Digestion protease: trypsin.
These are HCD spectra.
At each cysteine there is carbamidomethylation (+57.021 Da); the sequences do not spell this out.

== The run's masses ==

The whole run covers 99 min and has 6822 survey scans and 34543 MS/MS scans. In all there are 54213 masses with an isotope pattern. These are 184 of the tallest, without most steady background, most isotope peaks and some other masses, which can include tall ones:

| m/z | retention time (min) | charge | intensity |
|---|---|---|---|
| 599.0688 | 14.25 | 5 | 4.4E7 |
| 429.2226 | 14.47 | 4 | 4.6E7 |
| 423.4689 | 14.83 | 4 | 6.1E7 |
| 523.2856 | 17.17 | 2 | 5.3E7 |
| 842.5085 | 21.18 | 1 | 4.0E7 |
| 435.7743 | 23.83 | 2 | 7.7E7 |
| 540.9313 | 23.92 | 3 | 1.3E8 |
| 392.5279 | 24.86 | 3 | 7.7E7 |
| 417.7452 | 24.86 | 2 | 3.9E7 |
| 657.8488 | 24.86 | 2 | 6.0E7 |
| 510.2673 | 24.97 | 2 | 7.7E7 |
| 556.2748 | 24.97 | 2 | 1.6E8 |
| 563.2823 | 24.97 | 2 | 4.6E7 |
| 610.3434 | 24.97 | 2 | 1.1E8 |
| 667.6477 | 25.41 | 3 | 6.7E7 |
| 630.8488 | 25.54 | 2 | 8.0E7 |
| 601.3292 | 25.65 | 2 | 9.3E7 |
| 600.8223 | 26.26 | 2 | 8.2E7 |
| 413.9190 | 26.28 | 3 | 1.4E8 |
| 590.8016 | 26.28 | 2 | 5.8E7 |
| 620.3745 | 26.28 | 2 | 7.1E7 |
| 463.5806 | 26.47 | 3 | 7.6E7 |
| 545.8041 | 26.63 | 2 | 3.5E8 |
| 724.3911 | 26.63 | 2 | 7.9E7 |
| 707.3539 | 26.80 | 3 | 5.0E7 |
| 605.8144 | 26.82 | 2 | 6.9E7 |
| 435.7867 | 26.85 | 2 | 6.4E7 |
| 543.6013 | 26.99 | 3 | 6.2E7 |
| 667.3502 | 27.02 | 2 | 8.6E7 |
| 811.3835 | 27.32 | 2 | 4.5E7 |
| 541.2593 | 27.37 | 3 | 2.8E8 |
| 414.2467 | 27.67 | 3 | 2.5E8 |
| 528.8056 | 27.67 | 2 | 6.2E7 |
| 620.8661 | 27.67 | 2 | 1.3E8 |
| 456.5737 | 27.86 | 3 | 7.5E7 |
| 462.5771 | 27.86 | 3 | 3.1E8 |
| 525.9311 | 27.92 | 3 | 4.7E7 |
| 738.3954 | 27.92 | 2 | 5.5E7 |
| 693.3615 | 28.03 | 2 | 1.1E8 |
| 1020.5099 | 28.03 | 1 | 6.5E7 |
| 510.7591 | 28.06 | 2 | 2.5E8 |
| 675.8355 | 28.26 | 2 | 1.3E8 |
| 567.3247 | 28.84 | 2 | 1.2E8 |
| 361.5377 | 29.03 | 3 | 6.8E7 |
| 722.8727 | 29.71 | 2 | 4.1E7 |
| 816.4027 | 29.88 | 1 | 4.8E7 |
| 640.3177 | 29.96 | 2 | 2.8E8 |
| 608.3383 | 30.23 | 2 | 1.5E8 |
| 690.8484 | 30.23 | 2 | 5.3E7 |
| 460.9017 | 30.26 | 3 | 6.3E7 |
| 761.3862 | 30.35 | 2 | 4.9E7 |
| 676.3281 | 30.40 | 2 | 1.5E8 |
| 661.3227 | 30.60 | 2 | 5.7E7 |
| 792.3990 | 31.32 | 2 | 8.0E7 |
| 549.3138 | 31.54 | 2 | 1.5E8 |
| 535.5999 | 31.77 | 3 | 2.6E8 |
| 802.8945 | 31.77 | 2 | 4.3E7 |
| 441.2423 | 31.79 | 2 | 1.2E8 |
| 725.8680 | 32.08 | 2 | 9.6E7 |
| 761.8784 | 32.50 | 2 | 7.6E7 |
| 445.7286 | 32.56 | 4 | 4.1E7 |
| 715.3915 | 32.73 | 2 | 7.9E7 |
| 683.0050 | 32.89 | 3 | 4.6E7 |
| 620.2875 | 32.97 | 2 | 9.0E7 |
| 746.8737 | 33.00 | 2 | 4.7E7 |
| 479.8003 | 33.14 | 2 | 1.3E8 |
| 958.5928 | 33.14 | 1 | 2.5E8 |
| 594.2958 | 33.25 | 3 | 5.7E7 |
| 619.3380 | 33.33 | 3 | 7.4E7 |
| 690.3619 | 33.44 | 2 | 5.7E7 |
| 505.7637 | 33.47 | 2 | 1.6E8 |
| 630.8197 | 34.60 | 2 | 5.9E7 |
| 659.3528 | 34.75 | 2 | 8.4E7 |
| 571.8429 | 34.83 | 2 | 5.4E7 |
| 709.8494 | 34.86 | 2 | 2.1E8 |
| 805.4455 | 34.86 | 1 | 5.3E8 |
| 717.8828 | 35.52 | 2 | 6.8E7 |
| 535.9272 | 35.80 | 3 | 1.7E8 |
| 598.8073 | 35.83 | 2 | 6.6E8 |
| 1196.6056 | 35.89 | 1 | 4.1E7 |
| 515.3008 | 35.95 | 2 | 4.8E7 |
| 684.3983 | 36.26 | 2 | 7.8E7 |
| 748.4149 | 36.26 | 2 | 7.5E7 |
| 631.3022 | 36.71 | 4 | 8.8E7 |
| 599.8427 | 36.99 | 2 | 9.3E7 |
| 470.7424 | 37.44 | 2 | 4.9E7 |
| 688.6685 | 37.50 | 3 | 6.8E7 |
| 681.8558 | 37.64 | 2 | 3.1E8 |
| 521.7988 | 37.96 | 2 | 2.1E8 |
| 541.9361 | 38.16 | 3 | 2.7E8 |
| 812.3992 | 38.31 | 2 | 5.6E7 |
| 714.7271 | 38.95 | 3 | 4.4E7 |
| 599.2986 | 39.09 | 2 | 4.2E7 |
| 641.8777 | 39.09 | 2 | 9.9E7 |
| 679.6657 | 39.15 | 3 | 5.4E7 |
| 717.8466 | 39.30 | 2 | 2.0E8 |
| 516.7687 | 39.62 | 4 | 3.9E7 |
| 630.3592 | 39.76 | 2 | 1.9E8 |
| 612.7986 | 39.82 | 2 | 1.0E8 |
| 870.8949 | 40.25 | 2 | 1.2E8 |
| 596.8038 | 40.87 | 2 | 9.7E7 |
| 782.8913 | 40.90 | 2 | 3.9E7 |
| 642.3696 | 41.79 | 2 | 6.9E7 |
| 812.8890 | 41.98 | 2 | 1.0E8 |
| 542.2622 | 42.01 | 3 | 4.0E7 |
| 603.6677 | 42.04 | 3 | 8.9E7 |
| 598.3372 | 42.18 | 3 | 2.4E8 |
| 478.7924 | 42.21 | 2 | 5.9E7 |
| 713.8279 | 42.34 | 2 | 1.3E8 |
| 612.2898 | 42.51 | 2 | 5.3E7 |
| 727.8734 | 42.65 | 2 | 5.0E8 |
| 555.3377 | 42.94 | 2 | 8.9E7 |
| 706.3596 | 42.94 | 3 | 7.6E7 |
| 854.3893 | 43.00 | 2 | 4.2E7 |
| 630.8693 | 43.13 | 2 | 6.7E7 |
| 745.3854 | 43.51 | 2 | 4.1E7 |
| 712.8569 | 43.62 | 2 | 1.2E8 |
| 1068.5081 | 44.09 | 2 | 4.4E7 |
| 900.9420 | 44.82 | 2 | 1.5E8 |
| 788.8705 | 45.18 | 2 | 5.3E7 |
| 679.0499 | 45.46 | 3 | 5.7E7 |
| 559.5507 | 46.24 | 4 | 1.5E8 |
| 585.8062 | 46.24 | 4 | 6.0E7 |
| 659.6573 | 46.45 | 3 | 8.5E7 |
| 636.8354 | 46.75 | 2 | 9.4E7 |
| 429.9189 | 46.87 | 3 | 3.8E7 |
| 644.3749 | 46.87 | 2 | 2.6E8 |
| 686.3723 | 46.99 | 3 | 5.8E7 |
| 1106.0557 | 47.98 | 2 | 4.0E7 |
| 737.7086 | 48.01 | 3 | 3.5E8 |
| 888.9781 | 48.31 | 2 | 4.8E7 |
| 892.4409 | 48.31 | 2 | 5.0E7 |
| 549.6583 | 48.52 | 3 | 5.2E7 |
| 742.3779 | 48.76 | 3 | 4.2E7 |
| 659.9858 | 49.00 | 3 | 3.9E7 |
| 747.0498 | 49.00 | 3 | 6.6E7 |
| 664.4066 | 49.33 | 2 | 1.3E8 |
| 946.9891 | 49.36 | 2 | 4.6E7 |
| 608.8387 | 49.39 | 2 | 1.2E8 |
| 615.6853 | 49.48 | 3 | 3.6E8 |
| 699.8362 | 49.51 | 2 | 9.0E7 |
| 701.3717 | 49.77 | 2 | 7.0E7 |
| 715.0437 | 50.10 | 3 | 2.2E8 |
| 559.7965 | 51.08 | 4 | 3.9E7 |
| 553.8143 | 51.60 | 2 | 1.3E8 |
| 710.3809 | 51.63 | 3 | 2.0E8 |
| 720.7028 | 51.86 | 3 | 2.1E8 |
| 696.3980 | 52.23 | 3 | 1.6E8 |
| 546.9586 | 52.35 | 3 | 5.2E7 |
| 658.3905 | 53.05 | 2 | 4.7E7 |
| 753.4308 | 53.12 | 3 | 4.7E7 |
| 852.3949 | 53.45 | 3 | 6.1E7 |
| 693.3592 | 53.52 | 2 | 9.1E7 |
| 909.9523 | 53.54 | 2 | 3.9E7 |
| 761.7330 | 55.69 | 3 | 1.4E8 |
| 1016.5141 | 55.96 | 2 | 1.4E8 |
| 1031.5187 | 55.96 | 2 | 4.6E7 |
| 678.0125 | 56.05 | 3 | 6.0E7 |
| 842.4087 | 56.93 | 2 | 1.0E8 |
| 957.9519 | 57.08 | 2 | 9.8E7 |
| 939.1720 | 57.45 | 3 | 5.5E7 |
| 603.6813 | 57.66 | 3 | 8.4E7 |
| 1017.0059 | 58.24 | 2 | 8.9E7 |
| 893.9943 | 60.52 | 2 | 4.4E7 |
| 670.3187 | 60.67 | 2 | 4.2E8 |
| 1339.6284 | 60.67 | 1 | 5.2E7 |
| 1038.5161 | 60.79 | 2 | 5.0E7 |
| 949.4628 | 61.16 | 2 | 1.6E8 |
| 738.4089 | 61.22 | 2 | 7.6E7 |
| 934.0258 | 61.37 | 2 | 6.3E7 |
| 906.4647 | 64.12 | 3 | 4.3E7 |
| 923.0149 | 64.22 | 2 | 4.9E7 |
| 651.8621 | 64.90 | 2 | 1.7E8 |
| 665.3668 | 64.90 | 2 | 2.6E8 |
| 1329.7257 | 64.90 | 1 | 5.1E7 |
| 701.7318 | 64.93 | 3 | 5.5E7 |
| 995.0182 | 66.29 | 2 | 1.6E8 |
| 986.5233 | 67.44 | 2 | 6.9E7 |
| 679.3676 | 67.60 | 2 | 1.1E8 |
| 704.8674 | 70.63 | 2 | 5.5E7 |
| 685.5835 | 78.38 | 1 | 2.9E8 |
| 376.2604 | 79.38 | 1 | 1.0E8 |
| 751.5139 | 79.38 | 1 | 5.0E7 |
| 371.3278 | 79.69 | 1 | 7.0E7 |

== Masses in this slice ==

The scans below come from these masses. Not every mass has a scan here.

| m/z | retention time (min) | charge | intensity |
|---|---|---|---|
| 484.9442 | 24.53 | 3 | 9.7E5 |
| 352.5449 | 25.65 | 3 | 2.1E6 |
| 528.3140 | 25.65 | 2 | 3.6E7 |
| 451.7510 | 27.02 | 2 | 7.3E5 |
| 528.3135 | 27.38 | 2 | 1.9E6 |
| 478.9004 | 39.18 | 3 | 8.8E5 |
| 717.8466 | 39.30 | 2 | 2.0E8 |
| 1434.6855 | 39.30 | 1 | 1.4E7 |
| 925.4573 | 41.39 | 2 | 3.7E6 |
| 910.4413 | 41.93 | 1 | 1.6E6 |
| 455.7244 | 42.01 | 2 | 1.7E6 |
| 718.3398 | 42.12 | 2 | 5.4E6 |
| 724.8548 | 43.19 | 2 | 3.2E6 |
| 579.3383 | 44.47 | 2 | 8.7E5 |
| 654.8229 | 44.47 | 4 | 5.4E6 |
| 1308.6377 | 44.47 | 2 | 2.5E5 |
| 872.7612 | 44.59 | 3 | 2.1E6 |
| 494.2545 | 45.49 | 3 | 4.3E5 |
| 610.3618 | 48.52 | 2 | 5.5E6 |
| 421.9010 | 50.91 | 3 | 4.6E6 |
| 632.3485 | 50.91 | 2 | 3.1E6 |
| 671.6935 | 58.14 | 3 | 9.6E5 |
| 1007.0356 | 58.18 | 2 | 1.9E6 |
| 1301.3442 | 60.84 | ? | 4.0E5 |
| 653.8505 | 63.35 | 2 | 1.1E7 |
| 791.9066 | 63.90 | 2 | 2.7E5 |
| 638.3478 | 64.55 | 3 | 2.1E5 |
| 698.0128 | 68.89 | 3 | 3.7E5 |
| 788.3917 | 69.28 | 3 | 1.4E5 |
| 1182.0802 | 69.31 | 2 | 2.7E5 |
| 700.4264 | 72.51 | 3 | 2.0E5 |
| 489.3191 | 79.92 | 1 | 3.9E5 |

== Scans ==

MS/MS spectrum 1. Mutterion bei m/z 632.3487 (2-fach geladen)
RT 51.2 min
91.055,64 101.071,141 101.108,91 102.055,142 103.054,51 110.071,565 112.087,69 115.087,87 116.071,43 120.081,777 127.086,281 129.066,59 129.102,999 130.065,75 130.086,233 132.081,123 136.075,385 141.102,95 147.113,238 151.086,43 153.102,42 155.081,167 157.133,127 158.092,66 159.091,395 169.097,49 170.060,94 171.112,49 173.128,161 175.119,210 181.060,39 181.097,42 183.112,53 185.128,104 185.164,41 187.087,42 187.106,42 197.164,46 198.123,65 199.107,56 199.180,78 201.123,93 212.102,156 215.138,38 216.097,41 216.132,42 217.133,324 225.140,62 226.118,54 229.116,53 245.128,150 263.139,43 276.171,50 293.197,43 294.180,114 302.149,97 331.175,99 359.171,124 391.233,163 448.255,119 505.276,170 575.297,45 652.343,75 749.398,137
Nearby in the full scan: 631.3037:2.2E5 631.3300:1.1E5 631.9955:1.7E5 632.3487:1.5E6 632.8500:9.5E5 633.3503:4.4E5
Peak annotations:
101.108 → a1
120.081 → Imm-F
129.102 → y1-H2O
130.086 → y1-NH3
147.113 → y1
159.091 → Imm-W
198.123 → b2-H2O
199.107 → b2-NH3
212.102 → int. GGP
216.132 → b2
276.171 → y2-H2O
294.180 → y2
302.149 → int. PFG
359.171 → int. PFGG
391.233 → y3
448.255 → y4
505.276 → y5
652.343 → y6
749.398 → y7
Ranking:
1. KSLWPFGGPFK, confident, 99%

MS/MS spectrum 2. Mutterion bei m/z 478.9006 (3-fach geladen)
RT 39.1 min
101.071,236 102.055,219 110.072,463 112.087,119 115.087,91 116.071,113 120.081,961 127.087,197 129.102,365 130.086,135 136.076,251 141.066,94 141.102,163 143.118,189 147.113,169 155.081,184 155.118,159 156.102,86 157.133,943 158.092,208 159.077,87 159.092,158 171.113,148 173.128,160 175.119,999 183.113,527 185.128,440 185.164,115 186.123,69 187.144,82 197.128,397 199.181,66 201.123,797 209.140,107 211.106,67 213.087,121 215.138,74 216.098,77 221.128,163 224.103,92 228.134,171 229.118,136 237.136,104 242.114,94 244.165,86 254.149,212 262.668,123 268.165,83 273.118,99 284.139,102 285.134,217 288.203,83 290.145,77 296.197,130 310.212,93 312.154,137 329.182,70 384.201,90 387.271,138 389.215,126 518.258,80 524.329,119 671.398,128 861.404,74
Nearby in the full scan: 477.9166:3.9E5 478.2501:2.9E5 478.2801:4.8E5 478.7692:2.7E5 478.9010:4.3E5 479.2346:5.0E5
Peak annotations:
101.071 → Imm-Q
102.055 → Imm-E
112.087 → Imm-R-NH3
120.081 → Imm-F
158.092 → y1-NH3
175.119 → y1
201.123 → a2
211.106 → b2-H2O
216.098 → int. GSA
224.103 → int. PGS-H2O
229.118 → b2
242.114 → int. PGS
273.118 → y2-NH3
290.145 → y2
312.154 → b3-H2O
389.215 → y3
518.258 → y4
861.404 → y8
Ranking:
1. DLTFPGSAQEVDR, confident, 99%

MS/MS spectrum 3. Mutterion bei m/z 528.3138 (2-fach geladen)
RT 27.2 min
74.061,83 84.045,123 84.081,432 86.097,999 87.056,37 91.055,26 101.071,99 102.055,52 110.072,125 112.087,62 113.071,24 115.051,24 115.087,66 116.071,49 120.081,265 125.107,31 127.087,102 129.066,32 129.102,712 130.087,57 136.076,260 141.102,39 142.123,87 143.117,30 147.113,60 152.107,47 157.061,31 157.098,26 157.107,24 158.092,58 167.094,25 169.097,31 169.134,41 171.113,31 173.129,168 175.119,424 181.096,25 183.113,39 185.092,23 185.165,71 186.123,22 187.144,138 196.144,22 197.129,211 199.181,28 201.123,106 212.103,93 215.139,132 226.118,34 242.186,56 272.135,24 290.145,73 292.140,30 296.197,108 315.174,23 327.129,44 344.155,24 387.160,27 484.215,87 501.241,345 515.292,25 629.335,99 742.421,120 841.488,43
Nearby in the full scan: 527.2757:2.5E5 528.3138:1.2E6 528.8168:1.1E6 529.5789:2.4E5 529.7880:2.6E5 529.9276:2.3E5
Peak annotations:
74.061 → Imm-T
84.081 → Imm-K-NH3
86.097 → Imm-L/I
87.056 → Imm-N
112.087 → Imm-R-NH3
157.107 → y1-H2O
158.092 → y1-NH3
173.129 → int. TV-CO
175.119 → y1
183.113 → int. TV-H2O
187.144 → a2
197.129 → b2-H2O
201.123 → int. TV
212.103 → int. PN
215.139 → b2
242.186 → int. LK
272.135 → y2-H2O
290.145 → y2
296.197 → b3-H2O
315.174 → y5++
327.129 → int. PND
387.160 → y3-NH3
484.215 → y4-NH3
501.241 → y4
629.335 → y5
742.421 → y6
841.488 → y7
Ranking:
1. LTVLKPNDR, confident, 99%

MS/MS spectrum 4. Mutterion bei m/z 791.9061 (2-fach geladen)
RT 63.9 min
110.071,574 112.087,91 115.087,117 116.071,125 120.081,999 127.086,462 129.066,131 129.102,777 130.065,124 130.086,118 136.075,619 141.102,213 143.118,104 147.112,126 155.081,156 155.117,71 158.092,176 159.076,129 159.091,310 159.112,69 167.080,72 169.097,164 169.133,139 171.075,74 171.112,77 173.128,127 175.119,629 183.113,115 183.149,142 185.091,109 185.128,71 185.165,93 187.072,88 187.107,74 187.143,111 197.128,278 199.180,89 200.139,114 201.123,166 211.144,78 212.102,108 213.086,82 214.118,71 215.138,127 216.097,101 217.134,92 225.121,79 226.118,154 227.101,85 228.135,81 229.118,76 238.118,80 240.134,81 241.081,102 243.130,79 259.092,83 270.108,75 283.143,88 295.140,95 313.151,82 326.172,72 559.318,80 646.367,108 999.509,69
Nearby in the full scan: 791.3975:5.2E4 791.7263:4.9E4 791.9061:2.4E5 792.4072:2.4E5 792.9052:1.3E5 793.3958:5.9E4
Peak annotations:
112.087 → Imm-R-NH3
141.102 → a2
158.092 → y1-NH3
169.097 → b2
175.119 → y1
228.135 → a3
238.118 → b3-H2O
559.318 → y5
999.509 → y9
Ranking:
1. APSQISPVEDAEALR, doubtful, 35%

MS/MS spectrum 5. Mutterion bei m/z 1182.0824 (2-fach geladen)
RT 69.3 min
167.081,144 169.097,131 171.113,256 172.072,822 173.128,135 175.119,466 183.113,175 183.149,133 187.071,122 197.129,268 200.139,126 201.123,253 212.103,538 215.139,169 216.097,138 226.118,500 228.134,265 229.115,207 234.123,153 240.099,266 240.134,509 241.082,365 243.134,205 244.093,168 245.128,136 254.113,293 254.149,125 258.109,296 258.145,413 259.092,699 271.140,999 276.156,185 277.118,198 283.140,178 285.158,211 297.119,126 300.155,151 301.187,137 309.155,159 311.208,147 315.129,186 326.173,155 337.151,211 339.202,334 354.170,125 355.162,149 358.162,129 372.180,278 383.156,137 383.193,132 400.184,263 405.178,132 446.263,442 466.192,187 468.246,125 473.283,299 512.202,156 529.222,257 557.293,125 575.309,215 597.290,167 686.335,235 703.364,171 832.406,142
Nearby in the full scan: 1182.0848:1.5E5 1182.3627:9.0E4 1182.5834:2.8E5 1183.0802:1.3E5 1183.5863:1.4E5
Peak annotations:
172.072 → b2
228.134 → int. GLG
254.113 → b3-NH3
258.145 → y2-H2O
271.140 → b3
276.156 → y2
297.119 → int. QEG-H2O
300.155 → int. EGL
315.129 → int. QEG
358.162 → int. VEE
372.180 → int. EEI
383.156 → b4-NH3
400.184 → b4
405.178 → int. FEQ
446.263 → y4
512.202 → b5-NH3
529.222 → b5
557.293 → y5-H2O
575.309 → y5
686.335 → y6-NH3
703.364 → y6
832.406 → y7
Ranking:
1. NGVEEILGLGSLSDFEQEGLEK, fairly confident, 90%

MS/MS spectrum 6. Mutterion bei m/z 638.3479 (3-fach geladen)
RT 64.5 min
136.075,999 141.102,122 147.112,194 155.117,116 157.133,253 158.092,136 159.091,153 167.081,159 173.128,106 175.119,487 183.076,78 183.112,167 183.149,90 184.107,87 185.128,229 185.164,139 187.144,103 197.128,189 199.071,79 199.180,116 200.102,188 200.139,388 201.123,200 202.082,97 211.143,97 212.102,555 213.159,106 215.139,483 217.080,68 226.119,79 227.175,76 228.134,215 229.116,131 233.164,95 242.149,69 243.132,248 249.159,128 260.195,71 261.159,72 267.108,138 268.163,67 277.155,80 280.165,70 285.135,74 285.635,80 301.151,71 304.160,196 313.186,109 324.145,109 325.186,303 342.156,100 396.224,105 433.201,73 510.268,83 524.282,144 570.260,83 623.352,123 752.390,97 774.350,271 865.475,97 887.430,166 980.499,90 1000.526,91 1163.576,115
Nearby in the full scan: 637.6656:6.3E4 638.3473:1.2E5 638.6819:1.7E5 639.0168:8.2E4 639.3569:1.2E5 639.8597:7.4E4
Peak annotations:
136.075 → Imm-Y
158.092 → y1-NH3
175.119 → y1
183.149 → a2
211.143 → b2
285.635 → y4++
304.160 → y2
313.186 → int. LAQ
325.186 → b3
342.156 → int. GFH
396.224 → int. PNLA
433.201 → y3
524.282 → int. PNLAQ
570.260 → y4
774.350 → y6
887.430 → y7
1000.526 → y8
1163.576 → y9
Ranking:
1. IPNLAQIYLIGFHEER, confident, 99%

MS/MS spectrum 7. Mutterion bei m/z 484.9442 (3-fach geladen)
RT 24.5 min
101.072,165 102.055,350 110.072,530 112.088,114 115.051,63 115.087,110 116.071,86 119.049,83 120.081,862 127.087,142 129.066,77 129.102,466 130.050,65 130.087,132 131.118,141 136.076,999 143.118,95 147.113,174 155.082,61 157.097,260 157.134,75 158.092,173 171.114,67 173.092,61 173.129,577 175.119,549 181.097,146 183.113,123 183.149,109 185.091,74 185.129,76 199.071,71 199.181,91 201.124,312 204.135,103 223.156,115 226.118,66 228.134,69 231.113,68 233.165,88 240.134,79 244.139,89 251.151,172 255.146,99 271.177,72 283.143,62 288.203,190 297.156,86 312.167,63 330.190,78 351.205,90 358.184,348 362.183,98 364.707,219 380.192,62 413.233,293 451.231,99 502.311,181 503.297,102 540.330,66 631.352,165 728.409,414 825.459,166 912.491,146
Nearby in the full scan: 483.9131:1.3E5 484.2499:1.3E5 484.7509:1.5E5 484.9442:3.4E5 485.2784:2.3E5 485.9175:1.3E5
Peak annotations:
101.072 → Imm-Q
102.055 → Imm-E
112.088 → Imm-R-NH3
115.051 → b2
158.092 → y1-NH3
175.119 → y1
228.134 → b3
297.156 → b4-H2O
364.707 → y6++
413.233 → y7++
502.311 → y4
631.352 → y5
728.409 → y6
825.459 → y7
912.491 → y8
Ranking:
1. GGLSIISPPEKQAR, confident, 99%

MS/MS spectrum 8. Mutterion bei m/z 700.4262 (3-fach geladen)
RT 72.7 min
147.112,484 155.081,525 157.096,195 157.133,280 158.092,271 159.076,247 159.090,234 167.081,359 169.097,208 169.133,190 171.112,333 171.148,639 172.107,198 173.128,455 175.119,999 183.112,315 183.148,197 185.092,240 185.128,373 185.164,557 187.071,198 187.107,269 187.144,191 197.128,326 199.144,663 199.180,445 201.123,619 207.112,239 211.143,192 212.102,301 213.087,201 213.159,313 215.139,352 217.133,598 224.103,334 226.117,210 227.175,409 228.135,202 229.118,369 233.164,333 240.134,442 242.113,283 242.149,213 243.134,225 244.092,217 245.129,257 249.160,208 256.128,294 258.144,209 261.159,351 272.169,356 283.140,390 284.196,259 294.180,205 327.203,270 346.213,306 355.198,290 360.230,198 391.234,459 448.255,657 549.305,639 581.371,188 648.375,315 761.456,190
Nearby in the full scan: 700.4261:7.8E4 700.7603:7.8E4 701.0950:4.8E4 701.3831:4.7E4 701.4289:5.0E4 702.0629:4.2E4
Peak annotations: no assignments
Ranking: unassigned

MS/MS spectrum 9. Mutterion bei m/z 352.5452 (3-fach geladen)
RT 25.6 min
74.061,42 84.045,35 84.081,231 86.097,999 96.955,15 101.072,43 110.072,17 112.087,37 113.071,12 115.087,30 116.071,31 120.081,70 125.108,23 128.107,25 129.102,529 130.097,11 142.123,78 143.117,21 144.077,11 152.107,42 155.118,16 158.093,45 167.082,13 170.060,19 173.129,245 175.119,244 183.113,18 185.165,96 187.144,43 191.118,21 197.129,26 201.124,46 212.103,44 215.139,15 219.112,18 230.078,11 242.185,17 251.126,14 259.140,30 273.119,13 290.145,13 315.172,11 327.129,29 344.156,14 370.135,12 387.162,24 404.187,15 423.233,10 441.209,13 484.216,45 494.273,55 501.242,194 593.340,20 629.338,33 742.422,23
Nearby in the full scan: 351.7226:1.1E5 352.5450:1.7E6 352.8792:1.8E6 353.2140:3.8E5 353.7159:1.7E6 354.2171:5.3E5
The same neutral mass as scan 3, in a different charge state, but 2 min earlier. The peaks in common include scan 3's b2, y1, y2, y4, y5, y5++ and y6.
Peak annotations:
74.061 → Imm-T
84.081 → Imm-K-NH3
86.097 → Imm-L/I
112.087 → Imm-R-NH3
158.093 → y1-NH3
173.129 → int. TV-CO
175.119 → y1
183.113 → int. TV-H2O
187.144 → a2
197.129 → b2-H2O
201.124 → int. TV
212.103 → int. PN
215.139 → b2
230.078 → int. ND
242.185 → int. LK
251.126 → y4++
273.119 → y2-NH3
290.145 → y2
315.172 → y5++
327.129 → int. PND
387.162 → y3-NH3
404.187 → y3
484.216 → y4-NH3
501.242 → y4
629.338 → y5
742.422 → y6
Ranking:
1. LTVLKPNDR, confident, 99%

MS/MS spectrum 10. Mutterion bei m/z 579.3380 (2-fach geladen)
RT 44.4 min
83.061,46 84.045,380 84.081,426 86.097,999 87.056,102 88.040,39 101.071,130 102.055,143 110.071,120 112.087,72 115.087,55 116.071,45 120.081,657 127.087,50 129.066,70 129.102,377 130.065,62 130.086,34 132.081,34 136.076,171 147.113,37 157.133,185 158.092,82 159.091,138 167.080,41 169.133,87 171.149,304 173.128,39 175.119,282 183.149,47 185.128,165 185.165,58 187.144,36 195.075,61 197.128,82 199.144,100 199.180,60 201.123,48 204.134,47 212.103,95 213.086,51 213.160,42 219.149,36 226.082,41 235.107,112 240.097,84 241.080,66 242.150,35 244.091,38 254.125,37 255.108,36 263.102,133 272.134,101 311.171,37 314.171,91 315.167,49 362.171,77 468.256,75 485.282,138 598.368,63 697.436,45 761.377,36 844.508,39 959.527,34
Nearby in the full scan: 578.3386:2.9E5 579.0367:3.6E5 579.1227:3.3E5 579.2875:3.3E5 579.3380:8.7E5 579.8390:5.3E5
Peak annotations:
86.097 → Imm-L/I
87.056 → Imm-N
88.040 → Imm-D
112.087 → Imm-R-NH3
120.081 → Imm-F
158.092 → y1-NH3
169.133 → int. PV-CO
171.149 → a2
175.119 → y1
185.165 → int. VI-CO
197.128 → int. PV
199.144 → b2
213.160 → int. VI
235.107 → int. DF-CO
263.102 → int. DF
272.134 → y2-NH3
311.171 → int. PVN
314.171 → b3
362.171 → int. VDF
468.256 → y4-NH3
485.282 → y4
598.368 → y5
697.436 → y6
844.508 → y7
959.527 → y8
Ranking:
1. VVDFVIPVNR, confident, 99%

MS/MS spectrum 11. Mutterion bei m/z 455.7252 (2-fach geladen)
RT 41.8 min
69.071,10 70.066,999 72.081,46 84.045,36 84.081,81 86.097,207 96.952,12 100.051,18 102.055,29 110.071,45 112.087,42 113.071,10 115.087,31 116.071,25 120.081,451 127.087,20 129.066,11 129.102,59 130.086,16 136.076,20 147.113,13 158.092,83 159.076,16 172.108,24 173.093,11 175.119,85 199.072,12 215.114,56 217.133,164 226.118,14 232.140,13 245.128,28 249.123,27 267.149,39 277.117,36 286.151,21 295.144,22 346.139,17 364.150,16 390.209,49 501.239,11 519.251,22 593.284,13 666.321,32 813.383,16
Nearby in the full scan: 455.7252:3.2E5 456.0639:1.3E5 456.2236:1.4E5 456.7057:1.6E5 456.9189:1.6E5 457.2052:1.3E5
Peak annotations:
70.066 → Imm-P
84.045 → Imm-E-H2O
102.055 → Imm-E
112.087 → Imm-R-NH3
120.081 → Imm-F
129.066 → int. AG
158.092 → y1-NH3
159.076 → int. SA
175.119 → y1
215.114 → y2-NH3
217.133 → a2
232.140 → y2
245.128 → b2
249.123 → int. FE-CO
267.149 → int. FF-CO
277.117 → int. FE
286.151 → y3-NH3
295.144 → int. FF
346.139 → int. FES-H2O
364.150 → int. FES
390.209 → y4
501.239 → y5-H2O
519.251 → y5
666.321 → y6
813.383 → y7
Ranking:
1. PFFESAGR, confident, 99%

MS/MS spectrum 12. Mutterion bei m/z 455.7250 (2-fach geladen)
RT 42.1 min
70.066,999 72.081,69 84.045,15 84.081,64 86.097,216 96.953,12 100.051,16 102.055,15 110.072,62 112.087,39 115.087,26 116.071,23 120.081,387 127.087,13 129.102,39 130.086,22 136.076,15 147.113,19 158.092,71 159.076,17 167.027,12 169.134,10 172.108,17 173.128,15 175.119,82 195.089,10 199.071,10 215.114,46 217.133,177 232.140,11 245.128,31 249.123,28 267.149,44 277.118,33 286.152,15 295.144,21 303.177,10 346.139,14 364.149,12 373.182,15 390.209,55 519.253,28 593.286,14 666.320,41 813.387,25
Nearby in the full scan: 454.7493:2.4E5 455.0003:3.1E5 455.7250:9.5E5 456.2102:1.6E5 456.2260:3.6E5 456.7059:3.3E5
The same precursor as scan 11 and at about the same time. The peaks in common include that scan's b2, y1, y2, y4, y5, y6 and y7.
Peak annotations:
70.066 → Imm-P
84.045 → Imm-E-H2O
102.055 → Imm-E
112.087 → Imm-R-NH3
120.081 → Imm-F
158.092 → y1-NH3
159.076 → int. SA
175.119 → y1
215.114 → y2-NH3
217.133 → a2
232.140 → y2
245.128 → b2
249.123 → int. FE-CO
267.149 → int. FF-CO
277.118 → int. FE
286.152 → y3-NH3
295.144 → int. FF
303.177 → y3
346.139 → int. FES-H2O
364.149 → int. FES
373.182 → y4-NH3
390.209 → y4
519.253 → y5
666.320 → y6
813.387 → y7
Ranking:
1. PFFESAGR, confident, 99%

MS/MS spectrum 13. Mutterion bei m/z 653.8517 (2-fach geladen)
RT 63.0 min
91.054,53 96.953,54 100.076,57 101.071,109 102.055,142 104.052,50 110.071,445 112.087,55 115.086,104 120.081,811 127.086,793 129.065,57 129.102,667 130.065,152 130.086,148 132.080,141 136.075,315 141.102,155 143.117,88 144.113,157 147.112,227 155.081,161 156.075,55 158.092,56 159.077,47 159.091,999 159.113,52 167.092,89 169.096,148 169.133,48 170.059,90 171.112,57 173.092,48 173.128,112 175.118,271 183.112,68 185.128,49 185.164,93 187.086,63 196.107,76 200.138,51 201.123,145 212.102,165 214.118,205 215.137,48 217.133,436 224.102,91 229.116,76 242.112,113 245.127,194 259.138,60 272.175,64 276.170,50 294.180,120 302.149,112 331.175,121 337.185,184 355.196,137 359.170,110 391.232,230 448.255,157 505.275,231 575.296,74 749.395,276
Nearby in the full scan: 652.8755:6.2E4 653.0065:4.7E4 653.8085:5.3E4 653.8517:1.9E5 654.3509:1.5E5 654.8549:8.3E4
Against scan 1, this peptide measures about 43.01 Da heavier. Recurring here: that scan's y1, y2, y3, y4, y5 and y7. Moved by the same mass: scan 1's b2 to 259.138.
Peak annotations:
120.081 → Imm-F
129.102 → y1-H2O
130.086 → y1-NH3
144.113 → a1
147.112 → y1
159.091 → Imm-W
212.102 → int. GGP
242.112 → b2-NH3
259.138 → b2
276.170 → y2-H2O
294.180 → y2
302.149 → int. PFG
355.196 → b3-NH3
359.170 → int. PFGG
391.232 → y3
448.255 → y4
505.275 → y5
749.395 → y7
Ranking:
1. K[Carbamyl]SLWPFGGPFK, leaning, 75%
2. [Carbamyl]-KSLWPFGGPFK, doubtful, 15%

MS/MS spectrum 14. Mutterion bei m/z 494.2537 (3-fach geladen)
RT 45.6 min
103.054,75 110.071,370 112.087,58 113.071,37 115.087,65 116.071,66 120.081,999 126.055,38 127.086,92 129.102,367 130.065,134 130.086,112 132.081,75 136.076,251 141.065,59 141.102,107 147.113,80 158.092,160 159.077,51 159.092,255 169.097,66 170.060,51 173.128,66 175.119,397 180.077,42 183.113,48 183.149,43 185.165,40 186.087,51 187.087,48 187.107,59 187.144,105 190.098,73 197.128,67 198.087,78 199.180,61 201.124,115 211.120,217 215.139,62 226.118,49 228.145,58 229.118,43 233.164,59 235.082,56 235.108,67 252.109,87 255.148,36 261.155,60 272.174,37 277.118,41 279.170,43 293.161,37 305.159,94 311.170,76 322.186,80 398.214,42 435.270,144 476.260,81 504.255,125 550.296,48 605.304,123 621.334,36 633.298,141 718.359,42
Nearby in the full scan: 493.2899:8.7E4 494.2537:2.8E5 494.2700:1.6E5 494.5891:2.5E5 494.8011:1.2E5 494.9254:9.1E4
Peak annotations:
112.087 → Imm-R-NH3
120.081 → Imm-F
158.092 → y1-NH3
175.119 → y1
211.120 → b2-NH3
228.145 → b2
305.159 → y2-NH3
311.170 → y5++
322.186 → y2
435.270 → y3
476.260 → a4
504.255 → b4
550.296 → y4
605.304 → a5
621.334 → y5
633.298 → b5
Ranking:
1. ARFEELNADLFR, fairly confident, 90%

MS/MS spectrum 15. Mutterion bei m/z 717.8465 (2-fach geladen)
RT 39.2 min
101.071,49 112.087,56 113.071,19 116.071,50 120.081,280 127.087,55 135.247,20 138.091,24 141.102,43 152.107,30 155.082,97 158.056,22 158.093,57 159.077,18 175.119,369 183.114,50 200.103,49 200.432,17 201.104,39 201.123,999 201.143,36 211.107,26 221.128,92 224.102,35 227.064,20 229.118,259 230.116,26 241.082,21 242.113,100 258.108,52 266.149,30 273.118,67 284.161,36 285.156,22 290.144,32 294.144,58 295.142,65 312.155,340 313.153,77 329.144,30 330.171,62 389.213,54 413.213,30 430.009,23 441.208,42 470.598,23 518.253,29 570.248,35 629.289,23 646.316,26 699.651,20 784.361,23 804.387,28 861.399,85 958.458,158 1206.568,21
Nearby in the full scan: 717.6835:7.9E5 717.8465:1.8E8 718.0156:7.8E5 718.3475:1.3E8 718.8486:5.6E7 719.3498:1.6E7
The same neutral mass as scan 2, at another charge and at about the same time. The peaks in common include scan 2's b2, y1, y2, y3, y4 and y8.
Peak annotations:
101.071 → Imm-Q
112.087 → Imm-R-NH3
120.081 → Imm-F
127.087 → int. PG-CO
155.082 → int. PG
158.093 → y1-NH3
159.077 → int. SA
175.119 → y1
200.103 → int. AQ
201.123 → a2
211.107 → b2-H2O
224.102 → int. PGS-H2O
229.118 → b2
230.116 → int. QE-CO
242.113 → int. PGS
258.108 → int. QE
273.118 → y2-NH3
290.144 → y2
312.155 → b3-H2O
329.144 → int. AQE
330.171 → b3
389.213 → y3
441.208 → int. PGSAQ
518.253 → y4
570.248 → int. PGSAQE
629.289 → y5-NH3
646.316 → y5
804.387 → y7
861.399 → y8
958.458 → y9
1206.568 → y11
Ranking:
1. DLTFPGSAQEVDR, confident, 99%

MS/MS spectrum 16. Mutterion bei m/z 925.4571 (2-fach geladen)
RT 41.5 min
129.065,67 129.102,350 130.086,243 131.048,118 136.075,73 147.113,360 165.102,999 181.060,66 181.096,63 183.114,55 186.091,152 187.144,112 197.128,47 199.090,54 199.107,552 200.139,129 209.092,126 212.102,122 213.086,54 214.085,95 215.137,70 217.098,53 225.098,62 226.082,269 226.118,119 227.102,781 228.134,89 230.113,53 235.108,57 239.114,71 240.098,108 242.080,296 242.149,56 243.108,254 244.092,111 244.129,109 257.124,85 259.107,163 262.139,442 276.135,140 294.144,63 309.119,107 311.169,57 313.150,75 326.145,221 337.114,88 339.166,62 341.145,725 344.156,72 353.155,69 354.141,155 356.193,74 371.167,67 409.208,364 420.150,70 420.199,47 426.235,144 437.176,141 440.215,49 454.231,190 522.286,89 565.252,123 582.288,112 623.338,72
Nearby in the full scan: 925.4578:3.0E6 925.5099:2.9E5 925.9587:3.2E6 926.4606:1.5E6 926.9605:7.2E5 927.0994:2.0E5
Peak annotations:
129.102 → y1-H2O
130.086 → y1-NH3
147.113 → y1
244.129 → y2-H2O
259.107 → b2-NH3
262.139 → y2
276.135 → b2
409.208 → y3
522.286 → y4
623.338 → y5
Ranking:
1. FQPENLQQNQTIFDK, leaning, 75%

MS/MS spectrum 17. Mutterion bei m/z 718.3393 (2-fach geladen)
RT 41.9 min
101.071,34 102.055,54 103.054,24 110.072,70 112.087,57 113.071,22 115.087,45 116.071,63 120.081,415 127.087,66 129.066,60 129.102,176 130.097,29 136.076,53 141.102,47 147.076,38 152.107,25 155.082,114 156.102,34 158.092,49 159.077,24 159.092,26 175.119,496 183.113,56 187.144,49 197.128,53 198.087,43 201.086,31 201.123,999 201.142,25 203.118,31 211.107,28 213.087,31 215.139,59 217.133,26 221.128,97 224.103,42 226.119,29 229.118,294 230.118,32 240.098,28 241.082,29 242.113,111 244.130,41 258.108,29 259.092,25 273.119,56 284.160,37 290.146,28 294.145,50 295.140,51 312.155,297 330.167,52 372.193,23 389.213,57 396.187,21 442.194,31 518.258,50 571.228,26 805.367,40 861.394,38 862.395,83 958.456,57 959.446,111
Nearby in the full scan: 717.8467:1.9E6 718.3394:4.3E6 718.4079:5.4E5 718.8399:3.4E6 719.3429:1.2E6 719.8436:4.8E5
Compared with scan 2, the neutral mass is about 0.98 Da heavier. Shared peaks include that scan's b2, y1, y2, y3 and y4. Shifted by that mass: that scan's y8 to 862.395.
Peak annotations:
102.055 → Imm-E
112.087 → Imm-R-NH3
120.081 → Imm-F
127.087 → int. PG-CO
155.082 → int. PG
158.092 → y1-NH3
159.077 → int. SA
175.119 → y1
187.144 → int. LT-CO
197.128 → int. LT-H2O
201.086 → int. AQ[Deamidated]
201.123 → a2
211.107 → b2-H2O
215.139 → int. LT
224.103 → int. PGS-H2O
229.118 → b2
241.082 → int. Q[Deamidated]E-H2O
242.113 → int. PGS
259.092 → int. Q[Deamidated]E
273.119 → y2-NH3
290.146 → y2
312.155 → b3-H2O
330.167 → b3
372.193 → y3-NH3
389.213 → y3
442.194 → int. PGSAQ[Deamidated]
518.258 → y4
805.367 → y7
862.395 → y8
959.446 → y9
Ranking:
1. DLTFPGSAQ[Deamidated]EVDR, fairly confident, 95%

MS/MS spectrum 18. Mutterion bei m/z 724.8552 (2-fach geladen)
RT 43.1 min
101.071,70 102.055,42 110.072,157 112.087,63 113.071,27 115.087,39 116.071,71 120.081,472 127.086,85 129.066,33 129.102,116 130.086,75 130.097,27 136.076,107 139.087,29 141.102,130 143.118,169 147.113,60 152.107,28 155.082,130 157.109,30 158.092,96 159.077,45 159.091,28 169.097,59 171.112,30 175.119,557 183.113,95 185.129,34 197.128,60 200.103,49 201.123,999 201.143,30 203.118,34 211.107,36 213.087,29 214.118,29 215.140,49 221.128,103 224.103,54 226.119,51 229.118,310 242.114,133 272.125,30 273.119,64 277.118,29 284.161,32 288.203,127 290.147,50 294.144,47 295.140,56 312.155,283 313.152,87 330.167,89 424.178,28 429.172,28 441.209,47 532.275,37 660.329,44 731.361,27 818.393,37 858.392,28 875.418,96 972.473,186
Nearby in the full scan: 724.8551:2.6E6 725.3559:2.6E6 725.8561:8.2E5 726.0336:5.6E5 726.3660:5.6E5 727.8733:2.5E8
Compared with scan 2, this peptide measures about 14.02 Da heavier. Shared peaks include scan 2's b2, y1 and y2. Moved by the same mass: scan 2's y4 to 532.275, y8 to 875.418.
Peak annotations:
101.071 → Imm-Q
112.087 → Imm-R-NH3
120.081 → Imm-F
127.086 → int. PG-CO
155.082 → int. PG
157.109 → y1-H2O
158.092 → y1-NH3
159.077 → int. SA
175.119 → y1
197.128 → int. LT-H2O
200.103 → int. AQ
201.123 → a2
211.107 → b2-H2O
215.140 → int. LT
224.103 → int. PGS-H2O
229.118 → b2
242.114 → int. PGS
272.125 → int. QE[Methyl]
273.119 → y2-NH3
290.147 → y2
312.155 → b3-H2O
313.152 → int. PGSA
330.167 → b3
441.209 → int. PGSAQ
532.275 → y4
660.329 → y5
731.361 → y6
818.393 → y7
858.392 → y8-NH3
875.418 → y8
972.473 → y9
Ranking:
1. DLTFPGSAQE[Methyl]VDR, fairly confident, 85%

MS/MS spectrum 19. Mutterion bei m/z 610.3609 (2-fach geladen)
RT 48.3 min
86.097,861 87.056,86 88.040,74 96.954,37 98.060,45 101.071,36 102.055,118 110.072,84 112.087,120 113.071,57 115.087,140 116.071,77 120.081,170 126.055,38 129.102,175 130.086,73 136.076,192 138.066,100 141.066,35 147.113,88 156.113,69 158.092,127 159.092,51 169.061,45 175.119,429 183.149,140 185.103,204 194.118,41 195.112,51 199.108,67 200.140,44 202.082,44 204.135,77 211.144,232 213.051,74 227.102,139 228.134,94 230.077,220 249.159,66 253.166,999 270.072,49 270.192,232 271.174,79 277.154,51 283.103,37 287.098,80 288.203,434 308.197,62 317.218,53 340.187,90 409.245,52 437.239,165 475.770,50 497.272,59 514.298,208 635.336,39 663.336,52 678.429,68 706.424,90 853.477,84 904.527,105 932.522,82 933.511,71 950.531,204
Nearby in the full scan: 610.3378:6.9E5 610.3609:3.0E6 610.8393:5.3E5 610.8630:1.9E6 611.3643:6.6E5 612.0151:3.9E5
Peak annotations:
86.097 → Imm-L/I
102.055 → Imm-E
112.087 → Imm-R-NH3
158.092 → y1-NH3
175.119 → y1
183.149 → int. PL-CO
195.112 → int. PP
199.108 → int. EP-CO
211.144 → int. PL
227.102 → int. EP
253.166 → b2-NH3
270.192 → b2
271.174 → y2-NH3
288.203 → y2
308.197 → int. PPL
340.187 → int. PLE
437.239 → int. PPLE
475.770 → y8++
497.272 → y4-NH3
514.298 → y4
663.336 → int. PPLEPE
678.429 → a6
706.424 → b6
853.477 → y7
904.527 → a8
932.522 → b8
933.511 → y8-NH3
950.531 → y8
Ranking:
1. IRPPLEPEIR, confident, 99%

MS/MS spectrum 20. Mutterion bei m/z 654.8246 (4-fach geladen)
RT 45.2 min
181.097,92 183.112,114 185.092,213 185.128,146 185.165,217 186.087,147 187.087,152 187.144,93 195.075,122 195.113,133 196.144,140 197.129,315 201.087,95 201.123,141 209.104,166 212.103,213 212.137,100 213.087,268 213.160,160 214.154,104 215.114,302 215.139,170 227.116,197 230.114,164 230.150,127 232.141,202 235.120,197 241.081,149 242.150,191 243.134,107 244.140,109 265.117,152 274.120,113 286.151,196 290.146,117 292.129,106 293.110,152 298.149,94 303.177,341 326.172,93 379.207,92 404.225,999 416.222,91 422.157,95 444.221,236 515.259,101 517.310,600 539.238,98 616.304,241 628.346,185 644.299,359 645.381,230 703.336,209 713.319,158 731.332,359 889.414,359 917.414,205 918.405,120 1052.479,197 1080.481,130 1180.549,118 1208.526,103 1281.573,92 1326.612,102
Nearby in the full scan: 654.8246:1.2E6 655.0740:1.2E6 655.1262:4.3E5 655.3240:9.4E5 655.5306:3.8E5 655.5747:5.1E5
Peak annotations:
187.144 → int. IT-CO
197.129 → int. IT-H2O
201.087 → int. AE
212.103 → int. QT-H2O
212.137 → int. TK-H2O
214.154 → int. LQ-CO
215.114 → y2-NH3
215.139 → int. IT
227.116 → b2-NH3
230.114 → int. QT
230.150 → int. TK
232.141 → y2
242.150 → int. LQ
243.134 → int. EL
244.140 → b2
274.120 → int. SW
286.151 → y3-NH3
292.129 → int. YQ
298.149 → b3-NH3
303.177 → y3
404.225 → y4
416.222 → a4
422.157 → int. YEE
444.221 → b4
515.259 → b5
517.310 → y5
616.304 → a6
628.346 → y6-NH3
644.299 → b6
703.336 → a7
713.319 → b7-H2O
731.332 → b7
889.414 → a8
917.414 → b8
1052.479 → a9
1080.481 → b9
1208.526 → b10
Ranking:
1. SRAEAESWYQTKYEELQITAGR, confident, 99%

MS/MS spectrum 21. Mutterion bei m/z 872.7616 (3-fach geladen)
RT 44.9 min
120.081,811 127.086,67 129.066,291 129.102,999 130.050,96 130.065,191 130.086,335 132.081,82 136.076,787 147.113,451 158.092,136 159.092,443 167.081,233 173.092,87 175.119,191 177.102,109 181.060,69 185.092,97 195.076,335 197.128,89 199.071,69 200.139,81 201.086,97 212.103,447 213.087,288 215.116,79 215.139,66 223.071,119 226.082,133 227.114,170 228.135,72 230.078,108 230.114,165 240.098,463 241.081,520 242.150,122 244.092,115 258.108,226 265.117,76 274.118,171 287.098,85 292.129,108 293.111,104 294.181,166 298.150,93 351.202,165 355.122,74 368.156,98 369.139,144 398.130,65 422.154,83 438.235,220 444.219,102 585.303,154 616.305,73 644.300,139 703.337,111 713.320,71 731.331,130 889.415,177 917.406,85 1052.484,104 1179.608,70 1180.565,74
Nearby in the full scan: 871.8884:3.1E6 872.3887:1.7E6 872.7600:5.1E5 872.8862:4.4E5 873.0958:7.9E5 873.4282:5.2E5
The same neutral mass as scan 20, at another charge and at about the same time. The peaks in common include that scan's b4, b6, b7 and b8.
Peak annotations:
136.076 → Imm-Y
158.092 → b3++
159.092 → Imm-W
175.119 → y1
212.103 → int. TAG-H2O
215.116 → y2-NH3
227.114 → b2-NH3
230.114 → int. TAG
298.150 → b3-NH3
422.154 → int. YEE
444.219 → b4
616.305 → a6
644.300 → b6
703.337 → a7
713.320 → b7-H2O
731.331 → b7
889.415 → a8
917.406 → b8
1179.608 → y10
Ranking:
1. SRAEAESWYQTKYEELQITAGR, fairly confident, 90%

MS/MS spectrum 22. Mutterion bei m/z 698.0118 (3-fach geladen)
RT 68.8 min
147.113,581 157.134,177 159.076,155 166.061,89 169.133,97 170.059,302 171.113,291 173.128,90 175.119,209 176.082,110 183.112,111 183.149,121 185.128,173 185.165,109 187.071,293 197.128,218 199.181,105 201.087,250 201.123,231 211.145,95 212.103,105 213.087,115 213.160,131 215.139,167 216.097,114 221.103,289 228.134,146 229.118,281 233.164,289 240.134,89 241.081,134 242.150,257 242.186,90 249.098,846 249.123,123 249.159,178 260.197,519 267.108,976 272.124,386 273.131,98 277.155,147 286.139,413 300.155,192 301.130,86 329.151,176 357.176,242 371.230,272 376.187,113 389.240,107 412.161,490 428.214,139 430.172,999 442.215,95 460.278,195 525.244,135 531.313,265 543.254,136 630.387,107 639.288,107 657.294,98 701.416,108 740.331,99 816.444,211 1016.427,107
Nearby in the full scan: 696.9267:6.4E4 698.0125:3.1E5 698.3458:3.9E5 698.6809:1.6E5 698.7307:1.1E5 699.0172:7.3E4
Peak annotations:
147.113 → y1
159.076 → int. DA-CO
171.113 → int. AV
187.071 → int. DA
201.087 → int. AE
201.123 → int. ID-CO
216.097 → int. NT
228.134 → int. LN
229.118 → int. ID
242.150 → int. AVA
242.186 → y2-H2O
249.098 → b2-H2O
249.159 → int. YL-CO
260.197 → y2
267.108 → b2
272.124 → int. AAE
277.155 → int. YL
286.139 → int. DAV
300.155 → int. IDA
301.130 → int. HY
329.151 → b5++
357.176 → int. DAVA
371.230 → y3-H2O
376.187 → int. FID
389.240 → y3
412.161 → b3-H2O
430.172 → b3
460.278 → y4
525.244 → b4-H2O
531.313 → y5
543.254 → b4
630.387 → y6
639.288 → b5-H2O
657.294 → b5
701.416 → y7
740.331 → b6-H2O
816.444 → y8
1016.427 → b8
Ranking:
1. EHYLNTEEFIDAVAAELK, confident, 99%

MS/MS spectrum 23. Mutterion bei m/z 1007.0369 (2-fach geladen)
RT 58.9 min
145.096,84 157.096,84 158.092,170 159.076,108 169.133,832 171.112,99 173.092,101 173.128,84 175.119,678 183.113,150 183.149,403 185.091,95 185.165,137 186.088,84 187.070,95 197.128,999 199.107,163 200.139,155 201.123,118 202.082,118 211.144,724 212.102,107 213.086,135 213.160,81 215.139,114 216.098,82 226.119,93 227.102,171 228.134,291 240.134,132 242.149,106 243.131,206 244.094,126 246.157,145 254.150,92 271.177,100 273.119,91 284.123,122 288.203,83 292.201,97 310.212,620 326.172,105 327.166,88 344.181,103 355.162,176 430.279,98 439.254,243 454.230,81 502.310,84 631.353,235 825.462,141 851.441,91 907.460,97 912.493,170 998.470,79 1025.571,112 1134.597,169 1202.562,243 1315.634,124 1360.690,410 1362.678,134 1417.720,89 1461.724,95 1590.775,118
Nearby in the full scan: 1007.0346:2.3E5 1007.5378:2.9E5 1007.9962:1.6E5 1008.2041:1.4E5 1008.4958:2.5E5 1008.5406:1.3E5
Peak annotations:
158.092 → y1-NH3
175.119 → y1
183.149 → a2
211.144 → b2
228.134 → int. GAV
246.157 → y2
273.119 → int. SNA
284.123 → int. PEG
292.201 → b3-H2O
310.212 → b3
326.172 → int. LET-H2O
344.181 → int. LET
355.162 → int. PEGA
430.279 → y4
439.254 → int. PVLE
454.230 → int. PEGAV
631.353 → y6
907.460 → y8
1134.597 → y11
1360.690 → y13
1461.724 → y14
1590.775 → y15
Ranking:
1. IPVLETPEGAVFESNAIAR, confident, 99%

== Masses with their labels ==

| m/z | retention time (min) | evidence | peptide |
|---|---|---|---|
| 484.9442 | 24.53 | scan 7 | GGLSIISPPEKQAR |
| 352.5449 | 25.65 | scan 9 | LTVLKPNDR |
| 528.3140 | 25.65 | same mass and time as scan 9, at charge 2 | LTVLKPNDR |
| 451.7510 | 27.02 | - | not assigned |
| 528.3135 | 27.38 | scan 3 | LTVLKPNDR |
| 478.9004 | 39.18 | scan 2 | DLTFPGSAQEVDR |
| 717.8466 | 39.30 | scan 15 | DLTFPGSAQEVDR |
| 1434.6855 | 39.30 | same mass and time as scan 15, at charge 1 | DLTFPGSAQEVDR |
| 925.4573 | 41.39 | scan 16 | FQPENLQQNQTIFDK (uncertain) |
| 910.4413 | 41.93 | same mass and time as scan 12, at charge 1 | PFFESAGR |
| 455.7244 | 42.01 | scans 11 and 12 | PFFESAGR |
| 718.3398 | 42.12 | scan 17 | DLTFPGSAQ[Deamidated]EVDR |
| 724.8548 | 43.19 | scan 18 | DLTFPGSAQE[Methyl]VDR |
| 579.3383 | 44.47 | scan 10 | VVDFVIPVNR |
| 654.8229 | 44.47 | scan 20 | SRAEAESWYQTKYEELQITAGR |
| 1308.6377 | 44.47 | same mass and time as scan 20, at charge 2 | SRAEAESWYQTKYEELQITAGR |
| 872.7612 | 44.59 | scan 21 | SRAEAESWYQTKYEELQITAGR |
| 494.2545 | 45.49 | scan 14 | ARFEELNADLFR |
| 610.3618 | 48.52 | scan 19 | IRPPLEPEIR |
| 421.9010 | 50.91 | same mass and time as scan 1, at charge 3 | KSLWPFGGPFK |
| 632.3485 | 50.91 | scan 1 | KSLWPFGGPFK |
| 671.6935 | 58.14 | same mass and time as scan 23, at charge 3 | IPVLETPEGAVFESNAIAR |
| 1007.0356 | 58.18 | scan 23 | IPVLETPEGAVFESNAIAR |
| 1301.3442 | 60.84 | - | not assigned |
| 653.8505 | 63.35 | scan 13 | K[Carbamyl]SLWPFGGPFK (site uncertain) |
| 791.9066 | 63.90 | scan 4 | APSQISPVEDAEALR (only a guess) |
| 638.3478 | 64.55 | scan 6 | IPNLAQIYLIGFHEER |
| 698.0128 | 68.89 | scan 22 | EHYLNTEEFIDAVAAELK |
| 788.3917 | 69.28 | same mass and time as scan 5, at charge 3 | NGVEEILGLGSLSDFEQEGLEK |
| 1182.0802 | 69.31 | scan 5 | NGVEEILGLGSLSDFEQEGLEK |
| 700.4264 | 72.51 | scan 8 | not assigned |
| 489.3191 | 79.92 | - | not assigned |